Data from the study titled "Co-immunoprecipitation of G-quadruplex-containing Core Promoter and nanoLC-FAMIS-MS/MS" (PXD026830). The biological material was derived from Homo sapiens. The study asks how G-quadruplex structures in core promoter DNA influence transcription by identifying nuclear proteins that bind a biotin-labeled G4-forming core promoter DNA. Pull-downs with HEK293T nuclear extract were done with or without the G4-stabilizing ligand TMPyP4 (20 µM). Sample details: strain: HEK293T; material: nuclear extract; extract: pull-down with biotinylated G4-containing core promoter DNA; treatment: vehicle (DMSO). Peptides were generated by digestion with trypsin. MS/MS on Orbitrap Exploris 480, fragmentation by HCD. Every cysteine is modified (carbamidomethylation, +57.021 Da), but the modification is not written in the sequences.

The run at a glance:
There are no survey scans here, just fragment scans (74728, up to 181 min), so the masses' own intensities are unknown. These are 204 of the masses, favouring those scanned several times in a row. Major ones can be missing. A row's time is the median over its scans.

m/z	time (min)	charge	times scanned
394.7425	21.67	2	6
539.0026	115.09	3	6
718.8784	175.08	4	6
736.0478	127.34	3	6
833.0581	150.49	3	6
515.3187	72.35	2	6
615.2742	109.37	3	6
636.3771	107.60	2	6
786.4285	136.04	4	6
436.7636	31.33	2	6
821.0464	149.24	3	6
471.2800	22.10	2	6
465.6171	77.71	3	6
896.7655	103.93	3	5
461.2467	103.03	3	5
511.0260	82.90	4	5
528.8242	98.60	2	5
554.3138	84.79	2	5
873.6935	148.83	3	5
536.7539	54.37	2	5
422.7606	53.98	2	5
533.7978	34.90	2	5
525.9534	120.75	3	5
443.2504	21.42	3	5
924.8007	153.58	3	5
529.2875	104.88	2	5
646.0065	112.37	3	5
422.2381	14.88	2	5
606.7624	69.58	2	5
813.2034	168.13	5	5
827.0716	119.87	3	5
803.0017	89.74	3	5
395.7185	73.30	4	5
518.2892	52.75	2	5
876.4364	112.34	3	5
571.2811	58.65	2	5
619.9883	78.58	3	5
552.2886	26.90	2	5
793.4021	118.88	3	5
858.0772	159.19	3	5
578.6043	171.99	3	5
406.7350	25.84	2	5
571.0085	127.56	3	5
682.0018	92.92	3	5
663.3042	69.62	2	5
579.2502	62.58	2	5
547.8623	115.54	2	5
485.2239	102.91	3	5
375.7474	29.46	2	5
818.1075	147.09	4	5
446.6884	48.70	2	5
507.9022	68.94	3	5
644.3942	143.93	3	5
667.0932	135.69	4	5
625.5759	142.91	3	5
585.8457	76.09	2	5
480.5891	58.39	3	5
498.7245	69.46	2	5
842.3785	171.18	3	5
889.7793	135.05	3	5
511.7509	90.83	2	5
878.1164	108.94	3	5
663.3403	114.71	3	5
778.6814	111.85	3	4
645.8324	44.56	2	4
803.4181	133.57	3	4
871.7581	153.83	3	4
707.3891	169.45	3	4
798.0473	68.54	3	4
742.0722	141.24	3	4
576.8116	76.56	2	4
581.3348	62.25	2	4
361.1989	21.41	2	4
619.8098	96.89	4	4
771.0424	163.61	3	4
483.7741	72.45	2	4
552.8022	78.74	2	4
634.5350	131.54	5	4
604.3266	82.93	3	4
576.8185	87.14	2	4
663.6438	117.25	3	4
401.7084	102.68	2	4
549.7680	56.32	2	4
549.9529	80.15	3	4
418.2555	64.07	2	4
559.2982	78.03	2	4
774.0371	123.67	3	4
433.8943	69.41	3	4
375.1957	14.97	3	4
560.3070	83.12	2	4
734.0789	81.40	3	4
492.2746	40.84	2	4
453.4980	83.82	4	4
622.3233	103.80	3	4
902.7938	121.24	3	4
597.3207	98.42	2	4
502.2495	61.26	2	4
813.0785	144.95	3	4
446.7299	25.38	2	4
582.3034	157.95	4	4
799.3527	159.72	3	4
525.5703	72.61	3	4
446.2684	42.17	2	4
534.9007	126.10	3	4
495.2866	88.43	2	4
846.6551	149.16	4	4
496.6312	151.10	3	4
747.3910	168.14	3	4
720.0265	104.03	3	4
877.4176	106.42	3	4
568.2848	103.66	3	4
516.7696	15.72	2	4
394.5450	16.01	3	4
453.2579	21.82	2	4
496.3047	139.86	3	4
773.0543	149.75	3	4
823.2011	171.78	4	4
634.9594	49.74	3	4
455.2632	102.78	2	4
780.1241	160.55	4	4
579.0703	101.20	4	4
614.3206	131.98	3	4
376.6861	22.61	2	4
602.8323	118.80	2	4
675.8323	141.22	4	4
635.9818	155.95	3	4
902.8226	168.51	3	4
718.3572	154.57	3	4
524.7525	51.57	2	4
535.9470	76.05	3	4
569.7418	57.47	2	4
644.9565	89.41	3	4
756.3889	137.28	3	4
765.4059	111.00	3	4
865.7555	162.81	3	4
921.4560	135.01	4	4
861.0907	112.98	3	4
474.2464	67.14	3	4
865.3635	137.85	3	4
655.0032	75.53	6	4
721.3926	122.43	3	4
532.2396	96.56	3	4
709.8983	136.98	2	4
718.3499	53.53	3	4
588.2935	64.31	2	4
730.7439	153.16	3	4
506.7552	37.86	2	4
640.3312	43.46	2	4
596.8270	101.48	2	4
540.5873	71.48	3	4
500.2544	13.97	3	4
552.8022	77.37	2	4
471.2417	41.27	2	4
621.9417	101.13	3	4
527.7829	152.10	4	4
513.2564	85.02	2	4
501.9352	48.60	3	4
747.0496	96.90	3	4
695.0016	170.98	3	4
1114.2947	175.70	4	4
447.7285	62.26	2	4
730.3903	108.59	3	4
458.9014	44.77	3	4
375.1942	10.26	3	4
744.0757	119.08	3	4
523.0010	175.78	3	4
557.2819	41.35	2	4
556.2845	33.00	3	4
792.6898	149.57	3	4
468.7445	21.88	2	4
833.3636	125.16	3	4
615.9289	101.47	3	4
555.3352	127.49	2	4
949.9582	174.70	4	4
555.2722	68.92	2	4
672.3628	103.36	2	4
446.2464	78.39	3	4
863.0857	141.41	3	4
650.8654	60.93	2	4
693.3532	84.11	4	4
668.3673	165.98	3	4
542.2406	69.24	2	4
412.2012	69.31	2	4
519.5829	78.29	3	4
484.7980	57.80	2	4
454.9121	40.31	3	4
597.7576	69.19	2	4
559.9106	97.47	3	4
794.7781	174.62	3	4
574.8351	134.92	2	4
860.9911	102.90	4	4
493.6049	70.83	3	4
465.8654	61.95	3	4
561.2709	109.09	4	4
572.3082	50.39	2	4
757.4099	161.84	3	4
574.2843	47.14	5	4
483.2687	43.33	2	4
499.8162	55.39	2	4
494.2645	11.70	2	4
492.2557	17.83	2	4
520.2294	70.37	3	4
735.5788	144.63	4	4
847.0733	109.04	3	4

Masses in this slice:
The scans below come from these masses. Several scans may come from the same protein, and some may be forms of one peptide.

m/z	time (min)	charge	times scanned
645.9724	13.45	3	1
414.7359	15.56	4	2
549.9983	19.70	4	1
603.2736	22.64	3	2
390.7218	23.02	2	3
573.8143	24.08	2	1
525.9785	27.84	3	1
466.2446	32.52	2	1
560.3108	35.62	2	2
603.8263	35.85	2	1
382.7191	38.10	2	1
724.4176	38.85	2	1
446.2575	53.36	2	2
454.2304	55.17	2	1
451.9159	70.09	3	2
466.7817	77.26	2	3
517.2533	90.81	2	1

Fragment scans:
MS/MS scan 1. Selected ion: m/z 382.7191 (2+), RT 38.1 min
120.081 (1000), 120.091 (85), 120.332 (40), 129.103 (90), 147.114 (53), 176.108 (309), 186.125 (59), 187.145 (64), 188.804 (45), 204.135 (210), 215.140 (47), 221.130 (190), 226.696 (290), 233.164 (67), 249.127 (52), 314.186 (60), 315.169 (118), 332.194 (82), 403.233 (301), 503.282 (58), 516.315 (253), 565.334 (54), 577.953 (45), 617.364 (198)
Ions assigned: 147.114 y1 | 204.135 y2 | 332.194 y3 | 403.233 y4 | 516.315 y5 | 617.364 y6 | 249.127 b2 | 129.103 y1-H2O | 186.125 y2-H2O | 314.186 y3-H2O | 315.169 y3-NH3 | 221.130 a2 | 187.145 internal-TI-CO | 215.140 internal-TI | 120.081 immonium F
Putative peptide: FTIAQGK [confident]
From: Protein DEK (DEK, P35659) (or a close relative)

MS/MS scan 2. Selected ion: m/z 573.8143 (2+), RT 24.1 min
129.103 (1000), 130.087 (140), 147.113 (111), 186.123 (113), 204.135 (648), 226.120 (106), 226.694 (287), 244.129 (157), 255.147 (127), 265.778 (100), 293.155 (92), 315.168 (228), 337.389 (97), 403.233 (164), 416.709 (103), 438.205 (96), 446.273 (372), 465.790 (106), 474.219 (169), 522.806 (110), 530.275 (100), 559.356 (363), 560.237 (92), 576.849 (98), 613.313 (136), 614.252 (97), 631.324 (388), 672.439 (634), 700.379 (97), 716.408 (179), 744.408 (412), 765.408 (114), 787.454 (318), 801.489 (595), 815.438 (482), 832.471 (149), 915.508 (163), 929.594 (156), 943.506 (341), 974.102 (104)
Compared with scan 1, this peptide measures about 382.19 Da heavier. Shared peaks include scan 1's y1, y2 and y4. Shifted by that mass: that scan's b2 to 631.324 (b5 here).
Ions assigned: 147.113 y1 | 204.135 y2 | 403.233 y4 | 530.275 b4 | 631.324 b5 | 744.408 b6 | 815.438 b7 | 943.506 b8 | 129.103 y1-H2O | 130.087 y1-NH3 | 186.123 y2-H2O | 315.168 y3-NH3 | 613.313 b5-H2O | 716.408 a6 | 787.454 a7 | 915.508 a8
Putative peptide: REPFTIAQGK [confident]
From: Protein DEK (DEK, P35659)

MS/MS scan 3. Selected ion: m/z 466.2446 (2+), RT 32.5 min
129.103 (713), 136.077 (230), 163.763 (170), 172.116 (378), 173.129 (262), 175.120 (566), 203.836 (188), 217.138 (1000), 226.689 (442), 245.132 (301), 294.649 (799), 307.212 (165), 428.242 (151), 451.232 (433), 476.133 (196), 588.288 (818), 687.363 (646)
Ions assigned: 175.120 y1 | 451.232 y3 | 588.288 y4 | 294.649 y4++ | 687.363 y5 | 245.132 b2 | 217.138 a2
Putative peptide: MLVHFER [probable]
From: Isoform 2 of PHD finger protein 20-like protein 1 (PHF20L1, A8MW92-2) (or a close relative)

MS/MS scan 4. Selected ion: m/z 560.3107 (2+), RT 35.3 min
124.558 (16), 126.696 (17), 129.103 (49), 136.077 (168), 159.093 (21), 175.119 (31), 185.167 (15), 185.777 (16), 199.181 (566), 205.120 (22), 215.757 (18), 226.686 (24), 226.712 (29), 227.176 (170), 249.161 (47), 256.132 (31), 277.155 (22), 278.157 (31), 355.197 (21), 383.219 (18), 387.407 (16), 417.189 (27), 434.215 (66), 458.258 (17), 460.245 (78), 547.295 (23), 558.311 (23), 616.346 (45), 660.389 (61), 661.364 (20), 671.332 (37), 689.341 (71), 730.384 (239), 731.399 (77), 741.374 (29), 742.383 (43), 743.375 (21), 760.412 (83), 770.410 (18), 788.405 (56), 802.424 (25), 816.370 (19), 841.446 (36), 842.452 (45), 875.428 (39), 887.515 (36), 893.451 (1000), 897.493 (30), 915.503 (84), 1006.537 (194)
Ions assigned: 205.120 y2 | 460.245 y5 | 616.346 y6 | 730.384 y7 | 893.451 y8 | 1006.537 y9 | 227.176 b2 | 660.389 b5 | 915.503 b8 | 458.258 b8++ | 875.428 y8-H2O | 897.493 b8-H2O | 199.181 a2 | 887.515 a8 | 249.161 internal-LY-CO | 256.132 internal-PGT | 277.155 internal-LY | 355.197 internal-PGTV | 434.215 internal-YNR | 136.077 immonium Y
Putative peptide: LLYNRPGTVS [confident]
From: Protein DEK (DEK, P35659)

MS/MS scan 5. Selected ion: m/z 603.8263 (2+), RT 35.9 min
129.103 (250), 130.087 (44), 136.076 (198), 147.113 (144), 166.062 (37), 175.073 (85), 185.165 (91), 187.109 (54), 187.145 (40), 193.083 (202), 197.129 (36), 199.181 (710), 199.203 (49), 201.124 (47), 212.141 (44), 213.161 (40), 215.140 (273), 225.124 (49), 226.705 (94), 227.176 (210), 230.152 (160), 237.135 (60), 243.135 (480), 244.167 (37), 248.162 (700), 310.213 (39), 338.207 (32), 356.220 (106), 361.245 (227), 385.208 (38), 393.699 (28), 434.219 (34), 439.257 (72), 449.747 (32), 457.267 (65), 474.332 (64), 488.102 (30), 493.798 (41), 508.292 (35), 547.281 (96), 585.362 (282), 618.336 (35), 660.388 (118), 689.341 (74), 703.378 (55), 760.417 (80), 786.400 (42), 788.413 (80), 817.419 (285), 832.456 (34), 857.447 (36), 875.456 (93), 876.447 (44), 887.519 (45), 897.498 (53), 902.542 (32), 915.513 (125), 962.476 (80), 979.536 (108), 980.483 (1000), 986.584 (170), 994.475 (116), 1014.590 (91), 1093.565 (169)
Relative to scan 4, this peptide measures about 87.03 Da heavier. Recurring here: scan 4's b2, b5 and b8. Shifted by that mass: that scan's y5 to 547.281 (y6 here), y6 to 703.378 (y7 here), y7 to 817.419 (y8 here), y8 to 980.483 (y9 here), y9 to 1093.565 (y10 here).
Ions assigned: 193.083 y2 | 547.281 y6 | 703.378 y7 | 817.419 y8 | 980.483 y9 | 1093.565 y10 | 227.176 b2 | 660.388 b5 | 915.513 b8 | 1014.590 b9 | 175.073 y2-H2O | 962.476 y9-H2O | 897.498 b8-H2O | 449.747 b8-NH3++ | 199.181 a2 | 887.519 a8 | 986.584 a9 | 187.109 internal-VS | 201.124 internal-TV | 434.219 internal-YNR | 136.076 immonium Y
Putative peptide: LLYNRPGTVSS [confident]
From: Protein DEK (DEK, P35659)

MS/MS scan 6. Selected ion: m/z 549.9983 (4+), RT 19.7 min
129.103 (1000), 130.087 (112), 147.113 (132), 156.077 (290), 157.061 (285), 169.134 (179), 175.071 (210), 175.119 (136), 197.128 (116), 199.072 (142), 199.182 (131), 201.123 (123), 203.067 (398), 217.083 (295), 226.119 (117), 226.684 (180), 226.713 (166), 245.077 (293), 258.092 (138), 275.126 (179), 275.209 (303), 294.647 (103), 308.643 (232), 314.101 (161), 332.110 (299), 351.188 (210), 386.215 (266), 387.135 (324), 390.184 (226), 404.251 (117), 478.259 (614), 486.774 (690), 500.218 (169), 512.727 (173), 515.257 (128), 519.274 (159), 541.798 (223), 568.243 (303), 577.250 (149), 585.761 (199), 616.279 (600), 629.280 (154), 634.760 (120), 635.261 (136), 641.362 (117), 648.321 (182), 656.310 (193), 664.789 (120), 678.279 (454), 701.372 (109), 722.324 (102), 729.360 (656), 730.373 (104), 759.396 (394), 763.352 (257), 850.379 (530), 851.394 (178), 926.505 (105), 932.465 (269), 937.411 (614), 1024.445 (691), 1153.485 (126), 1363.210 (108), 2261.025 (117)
Ions assigned: 147.113 y1 | 275.209 y2 | 404.251 y3 | 519.274 y4 | 648.321 y5 | 763.352 y6 | 850.379 y7 | 937.411 y8 | 1024.445 y9 | 512.727 y9++ | 1153.485 y10 | 577.250 y10++ | 634.760 y11++ | 678.279 y12++ | 390.184 b3 | 616.279 b5 | 308.643 b5++ | 729.360 b6 | 129.103 y1-H2O | 130.087 y1-NH3 | 568.243 y10-H2O++ | 314.101 internal-SDE-H2O | 332.110 internal-SDE | 387.135 internal-CPE | 500.218 internal-CPEI | 635.261 y11++ iso1
Putative peptide: TKCPEILSDESSSDEDEKK [confident]
From: Protein DEK (DEK, P35659)

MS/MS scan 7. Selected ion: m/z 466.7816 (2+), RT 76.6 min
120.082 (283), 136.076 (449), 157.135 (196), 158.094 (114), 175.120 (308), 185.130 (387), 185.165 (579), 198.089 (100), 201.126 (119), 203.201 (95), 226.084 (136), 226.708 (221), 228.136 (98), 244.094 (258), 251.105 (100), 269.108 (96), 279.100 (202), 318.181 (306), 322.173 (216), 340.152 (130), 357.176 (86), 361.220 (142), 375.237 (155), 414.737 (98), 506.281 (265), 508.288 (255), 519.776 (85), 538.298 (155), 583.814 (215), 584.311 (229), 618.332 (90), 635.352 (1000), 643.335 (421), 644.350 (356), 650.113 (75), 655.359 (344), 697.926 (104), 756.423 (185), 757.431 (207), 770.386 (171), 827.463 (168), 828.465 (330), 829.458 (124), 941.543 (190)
Ions assigned: 175.120 y1 | 375.237 y3 | 538.298 y4 | 635.352 y5 | 318.181 y5++ | 185.130 b2 | 158.094 y1-NH3 | 618.332 y5-NH3 | 157.135 a2 | 136.076 immonium Y
Putative peptide: LALPYSLR [confident]
From: Achaete-scute homolog 4 (ASCL4, Q6XD76)
Probable co-eluting peptide: YDFFVSR/2 at m/z 467.23, with 279.100 b2 | 361.220 y3 | 508.288 y4 | 655.359 y5 | 770.386 y6

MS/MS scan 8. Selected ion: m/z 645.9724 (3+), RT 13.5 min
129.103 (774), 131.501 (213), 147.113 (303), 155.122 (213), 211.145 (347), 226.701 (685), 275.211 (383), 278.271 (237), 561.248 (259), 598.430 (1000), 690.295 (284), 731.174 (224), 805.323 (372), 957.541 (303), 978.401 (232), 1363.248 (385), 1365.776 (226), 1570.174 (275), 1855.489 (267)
Ions assigned: 147.113 y1 | 275.211 y2 | 598.430 y5 | 561.248 b5 | 690.295 b6 | 805.323 b7 | 129.103 y1-H2O | 211.145 internal-PL
Putative peptide: KESESEDSSDDEPLIKK [probable]
From: Protein DEK (DEK, P35659)

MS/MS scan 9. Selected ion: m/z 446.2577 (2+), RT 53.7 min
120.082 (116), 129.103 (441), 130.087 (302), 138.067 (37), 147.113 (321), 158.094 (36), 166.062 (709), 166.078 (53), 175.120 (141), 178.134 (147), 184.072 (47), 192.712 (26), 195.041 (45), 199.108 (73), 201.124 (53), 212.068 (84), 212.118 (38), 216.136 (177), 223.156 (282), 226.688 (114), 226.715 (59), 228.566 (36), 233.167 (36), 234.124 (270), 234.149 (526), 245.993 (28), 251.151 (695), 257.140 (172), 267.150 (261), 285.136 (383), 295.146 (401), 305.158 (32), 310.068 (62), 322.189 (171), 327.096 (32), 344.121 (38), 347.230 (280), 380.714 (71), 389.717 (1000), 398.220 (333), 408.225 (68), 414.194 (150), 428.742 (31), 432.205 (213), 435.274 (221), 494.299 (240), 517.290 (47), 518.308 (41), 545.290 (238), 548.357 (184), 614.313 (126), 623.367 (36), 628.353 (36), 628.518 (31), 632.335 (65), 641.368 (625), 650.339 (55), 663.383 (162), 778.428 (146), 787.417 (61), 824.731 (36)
Ions assigned: 147.113 y1 | 347.230 y3 | 494.299 y4 | 641.368 y5 | 778.428 y6 | 389.717 y6++ | 251.151 b2 | 398.220 b3 | 545.290 b4 | 129.103 y1-H2O | 130.087 y1-NH3 | 216.136 y2-H2O | 380.714 y6-H2O++ | 223.156 a2 | 517.290 a4 | 201.124 internal-LS | 257.140 internal-HF-CO | 267.150 internal-FF-CO | 285.136 internal-HF | 295.146 internal-FF | 432.205 internal-HFF | 120.082 immonium F
Putative peptide: IHFFLSK [confident]
From: Protein DEK (DEK, P35659)

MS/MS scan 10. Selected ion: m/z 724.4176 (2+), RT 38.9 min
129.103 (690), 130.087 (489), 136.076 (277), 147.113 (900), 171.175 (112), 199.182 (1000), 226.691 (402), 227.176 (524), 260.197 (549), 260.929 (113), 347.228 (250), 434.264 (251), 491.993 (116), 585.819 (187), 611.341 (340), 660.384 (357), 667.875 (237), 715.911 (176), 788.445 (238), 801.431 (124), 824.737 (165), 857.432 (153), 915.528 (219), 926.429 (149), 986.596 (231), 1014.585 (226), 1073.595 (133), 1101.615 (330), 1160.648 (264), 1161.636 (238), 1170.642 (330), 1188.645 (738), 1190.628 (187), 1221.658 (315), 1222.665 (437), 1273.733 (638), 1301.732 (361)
Relative to scan 5, this peptide measures about 241.18 Da heavier. Shared peaks include that scan's b2, b5 and b9. Moved by the same mass: scan 5's y2 to 434.264 (y4 here), y6 to 788.445 (y8 here), y9 to 1221.658 (y11 here).
Ions assigned: 147.113 y1 | 260.197 y2 | 347.228 y3 | 434.264 y4 | 788.445 y8 | 1221.658 y11 | 611.341 y11++ | 667.875 y12++ | 227.176 b2 | 660.384 b5 | 1014.585 b9 | 1101.615 b10 | 1188.645 b11 | 1301.732 b12 | 129.103 y1-H2O | 130.087 y1-NH3 | 1170.642 b11-H2O | 585.819 b11-H2O++ | 199.182 a2 | 1160.648 a11 | 1273.733 a12 | 715.911 p-NH3++ | 136.076 immonium Y | 1222.665 y11 iso1
Putative peptide: LLYNRPGTVSSLK [confident]
From: Protein DEK (DEK, P35659)

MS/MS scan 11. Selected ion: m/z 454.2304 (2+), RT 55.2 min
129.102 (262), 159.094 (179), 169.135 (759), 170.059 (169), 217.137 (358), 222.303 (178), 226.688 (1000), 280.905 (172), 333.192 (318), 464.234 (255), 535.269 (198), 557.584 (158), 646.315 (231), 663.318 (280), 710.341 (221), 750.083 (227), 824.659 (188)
Ions assigned: 333.192 y2 | 464.234 y3 | 535.269 y4 | 663.318 y5 | 129.102 y1-H2O | 217.137 a2 | 159.094 immonium W
Putative peptide: LMQAMWK [confident]
From: Calcium uptake protein 1, mitochondrial (MICU1, Q9BPX6)

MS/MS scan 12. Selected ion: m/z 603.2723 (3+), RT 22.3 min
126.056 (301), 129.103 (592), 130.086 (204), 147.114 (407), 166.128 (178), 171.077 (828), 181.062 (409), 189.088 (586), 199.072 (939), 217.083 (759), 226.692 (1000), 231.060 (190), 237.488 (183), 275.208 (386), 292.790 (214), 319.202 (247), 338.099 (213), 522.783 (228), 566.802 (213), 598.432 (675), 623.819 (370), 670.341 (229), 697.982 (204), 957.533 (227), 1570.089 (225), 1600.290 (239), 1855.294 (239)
Compared with scan 8, this peptide measures about 128.10 Da lighter. Shared peaks include that scan's y1, y2 and y5.
Ions assigned: 147.114 y1 | 275.208 y2 | 598.432 y5 | 957.533 y8 | 522.783 y9++ | 623.819 y11++ | 217.083 b2 | 129.103 y1-H2O | 130.086 y1-NH3 | 199.072 b2-H2O | 189.088 a2 | 231.060 internal-DD
Putative peptide: ESESEDSSDDEPLIKK [probable]
From: Protein DEK (DEK, P35659)

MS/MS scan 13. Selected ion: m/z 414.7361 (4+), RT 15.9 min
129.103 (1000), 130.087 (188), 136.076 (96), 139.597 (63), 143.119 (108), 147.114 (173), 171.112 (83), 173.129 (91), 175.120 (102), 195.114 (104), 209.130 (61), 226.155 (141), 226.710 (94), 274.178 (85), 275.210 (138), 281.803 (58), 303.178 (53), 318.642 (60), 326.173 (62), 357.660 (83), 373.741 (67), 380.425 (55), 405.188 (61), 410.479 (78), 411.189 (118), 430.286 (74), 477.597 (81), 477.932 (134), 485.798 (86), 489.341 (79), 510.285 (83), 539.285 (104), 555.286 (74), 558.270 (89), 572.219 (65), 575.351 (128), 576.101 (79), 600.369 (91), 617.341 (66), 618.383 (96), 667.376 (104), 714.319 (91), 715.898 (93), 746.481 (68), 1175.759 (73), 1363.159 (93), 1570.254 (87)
Ions assigned: 147.114 y1 | 275.210 y2 | 489.341 y4 | 618.383 y5 | 746.481 y6 | 373.741 y6++ | 430.286 y7++ | 667.376 y11++ | 715.898 y12++ | 477.597 y12+++ | 226.155 b2 | 539.285 b5 | 129.103 y1-H2O | 130.087 y1-NH3 | 600.369 y5-H2O | 485.798 y8-H2O++ | 209.130 b2-NH3 | 410.479 p-NH3++++ | 411.189 internal-PPTD | 572.219 internal-PTDEE | 477.932 y12+++ iso1
Putative peptide: KPPTDEELKETIKK [confident]
From: Protein DEK (DEK, P35659)

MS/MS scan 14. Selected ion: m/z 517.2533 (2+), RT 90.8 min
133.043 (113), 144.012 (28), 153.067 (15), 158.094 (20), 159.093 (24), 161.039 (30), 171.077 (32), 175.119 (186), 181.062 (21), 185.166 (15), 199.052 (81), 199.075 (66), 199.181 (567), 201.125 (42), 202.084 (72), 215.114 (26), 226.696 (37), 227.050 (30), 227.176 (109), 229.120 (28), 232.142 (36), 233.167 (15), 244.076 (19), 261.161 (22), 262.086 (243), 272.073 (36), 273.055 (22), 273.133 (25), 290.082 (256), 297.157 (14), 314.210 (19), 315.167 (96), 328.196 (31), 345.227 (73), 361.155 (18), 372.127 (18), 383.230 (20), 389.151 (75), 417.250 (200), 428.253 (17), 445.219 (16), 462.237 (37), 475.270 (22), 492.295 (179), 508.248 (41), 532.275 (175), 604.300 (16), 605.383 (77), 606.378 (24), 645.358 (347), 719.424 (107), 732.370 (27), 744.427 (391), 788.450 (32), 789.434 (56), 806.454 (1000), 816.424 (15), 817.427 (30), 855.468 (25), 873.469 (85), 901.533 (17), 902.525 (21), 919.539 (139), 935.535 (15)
Ions assigned: 175.119 y1 | 417.250 y3 | 532.275 y4 | 645.358 y5 | 744.427 y6 | 873.469 y7 | 290.082 b2 | 389.151 b3 | 158.094 y1-NH3 | 855.468 y7-H2O | 272.073 b2-H2O | 133.043 a1 | 262.086 a2 | 361.155 a3 | 508.248 p-H2O++
Putative peptide: CEVLDLER [confident]
From: Protein DEK (DEK, P35659)

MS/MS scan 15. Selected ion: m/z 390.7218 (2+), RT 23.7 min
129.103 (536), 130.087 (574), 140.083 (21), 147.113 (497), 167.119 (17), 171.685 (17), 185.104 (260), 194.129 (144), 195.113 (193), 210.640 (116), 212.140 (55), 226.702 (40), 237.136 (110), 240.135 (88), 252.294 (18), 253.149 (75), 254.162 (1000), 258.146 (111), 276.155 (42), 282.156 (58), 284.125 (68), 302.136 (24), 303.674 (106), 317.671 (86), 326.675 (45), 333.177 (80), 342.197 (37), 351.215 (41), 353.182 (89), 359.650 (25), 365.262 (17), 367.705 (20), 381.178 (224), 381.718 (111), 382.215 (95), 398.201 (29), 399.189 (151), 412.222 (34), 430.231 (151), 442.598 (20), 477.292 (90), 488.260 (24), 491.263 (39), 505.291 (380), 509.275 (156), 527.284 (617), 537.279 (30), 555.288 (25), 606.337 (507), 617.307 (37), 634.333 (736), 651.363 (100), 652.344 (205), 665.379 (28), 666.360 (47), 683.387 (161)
Ions assigned: 555.288 y5 | 652.344 y6 | 326.675 y6++ | 537.279 y5-H2O | 634.333 y6-H2O | 317.671 y6-H2O++ | 381.718 p-H2O++ | 382.215 p-NH3++
Putative peptide: KPPPGER [possible] or KPHGDVK [unlikely]
Another sequence also explains some of the peaks.

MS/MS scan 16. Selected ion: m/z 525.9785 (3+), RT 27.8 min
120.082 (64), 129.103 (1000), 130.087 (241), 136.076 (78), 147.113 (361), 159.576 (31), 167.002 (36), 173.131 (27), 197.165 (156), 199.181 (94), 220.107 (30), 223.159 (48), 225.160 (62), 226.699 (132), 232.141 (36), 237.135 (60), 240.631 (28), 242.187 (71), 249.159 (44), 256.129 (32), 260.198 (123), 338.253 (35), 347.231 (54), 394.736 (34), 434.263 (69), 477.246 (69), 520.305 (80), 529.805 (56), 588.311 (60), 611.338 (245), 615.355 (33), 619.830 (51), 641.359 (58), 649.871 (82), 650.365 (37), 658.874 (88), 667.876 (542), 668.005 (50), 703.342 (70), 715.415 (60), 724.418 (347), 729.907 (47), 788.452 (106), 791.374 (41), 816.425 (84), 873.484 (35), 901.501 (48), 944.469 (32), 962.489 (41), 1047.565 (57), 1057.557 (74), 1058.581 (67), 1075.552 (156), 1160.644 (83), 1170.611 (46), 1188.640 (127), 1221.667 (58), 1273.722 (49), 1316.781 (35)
Compared with scan 10, this peptide measures about 128.09 Da heavier. The peaks in common include that scan's y1, y2, y3, y4, y8, y11, y11++ and y12++.
Ions assigned: 147.113 y1 | 260.198 y2 | 347.231 y3 | 434.263 y4 | 788.452 y8 | 529.805 y10++ | 1221.667 y11 | 611.338 y11++ | 667.876 y12++ | 724.418 y13++ | 242.187 b2 | 615.355 b11++ | 658.874 b12++ | 715.415 b13++ | 129.103 y1-H2O | 130.087 y1-NH3 | 225.160 b2-NH3 | 649.871 b12-H2O++ | 650.365 b12-NH3++ | 520.305 p-NH3+++ | 256.129 internal-PGT | 136.076 immonium Y
Putative peptide: KLLYNRPGTVSSLK [confident]
From: Protein DEK (DEK, P35659)

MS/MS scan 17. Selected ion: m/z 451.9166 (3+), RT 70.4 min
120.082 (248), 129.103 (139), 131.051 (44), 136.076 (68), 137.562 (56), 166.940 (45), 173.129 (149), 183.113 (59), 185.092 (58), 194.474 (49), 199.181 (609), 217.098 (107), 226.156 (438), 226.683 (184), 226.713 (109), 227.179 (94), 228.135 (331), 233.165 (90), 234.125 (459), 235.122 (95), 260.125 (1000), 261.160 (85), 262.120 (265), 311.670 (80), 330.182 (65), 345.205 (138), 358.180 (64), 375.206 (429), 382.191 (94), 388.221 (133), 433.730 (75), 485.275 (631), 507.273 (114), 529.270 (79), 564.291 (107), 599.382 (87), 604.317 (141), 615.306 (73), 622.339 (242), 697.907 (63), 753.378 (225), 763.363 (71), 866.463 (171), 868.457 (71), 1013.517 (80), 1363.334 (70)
Ions assigned: 260.125 y3 | 388.221 y4 | 485.275 y5 | 622.339 y6 | 311.670 y6++ | 753.378 y7 | 866.463 y8 | 433.730 y8++ | 1013.517 y9 | 507.273 y9++ | 564.291 y10++ | 227.179 b2 | 604.317 y6-H2O | 199.181 a2 | 185.092 internal-PS | 226.156 internal-PK | 228.135 internal-LN | 233.165 internal-FL-CO | 234.125 internal-NF-CO | 235.122 internal-HP | 261.160 internal-FL | 262.120 internal-NF | 375.206 internal-LNF | 382.191 internal-LMH | 120.082 immonium F
Putative peptide: ILNFLMHPKPSG [confident]
From: Protein DEK (DEK, P35659)

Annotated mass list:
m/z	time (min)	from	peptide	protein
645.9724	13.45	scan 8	KESESEDSSDDEPLIKK	DEK
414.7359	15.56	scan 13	KPPTDEELKETIKK	DEK
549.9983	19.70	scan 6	TKCPEILSDESSSDEDEKK	DEK
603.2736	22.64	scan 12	ESESEDSSDDEPLIKK	DEK
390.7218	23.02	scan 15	KPPPGER (only a guess)	-
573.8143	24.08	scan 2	REPFTIAQGK	DEK
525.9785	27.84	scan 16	KLLYNRPGTVSSLK	DEK
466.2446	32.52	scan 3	MLVHFER	PHF20L1 (or a close relative)
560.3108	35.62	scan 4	LLYNRPGTVS	DEK
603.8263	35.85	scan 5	LLYNRPGTVSS	DEK
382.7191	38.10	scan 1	FTIAQGK	DEK (or a close relative)
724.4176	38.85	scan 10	LLYNRPGTVSSLK	DEK
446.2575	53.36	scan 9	IHFFLSK	DEK
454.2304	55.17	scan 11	LMQAMWK	MICU1
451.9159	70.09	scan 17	ILNFLMHPKPSG	DEK
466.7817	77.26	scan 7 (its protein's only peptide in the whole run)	LALPYSLR	ASCL4 (rests on one peptide)
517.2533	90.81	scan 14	CEVLDLER	DEK

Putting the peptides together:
- Scans 1, 2, 4, 5, 6, 8, 9, 10, 12, 13, 14, 16 and 17: 13 peptides of Protein DEK (DEK, P35659). These scans cover residues 75-84, 94-100, 111-124, 161-168, 179-190, 220-238, 299-315 and 318-331 of its 375 residues. 1 of the peptides could also come from a close relative.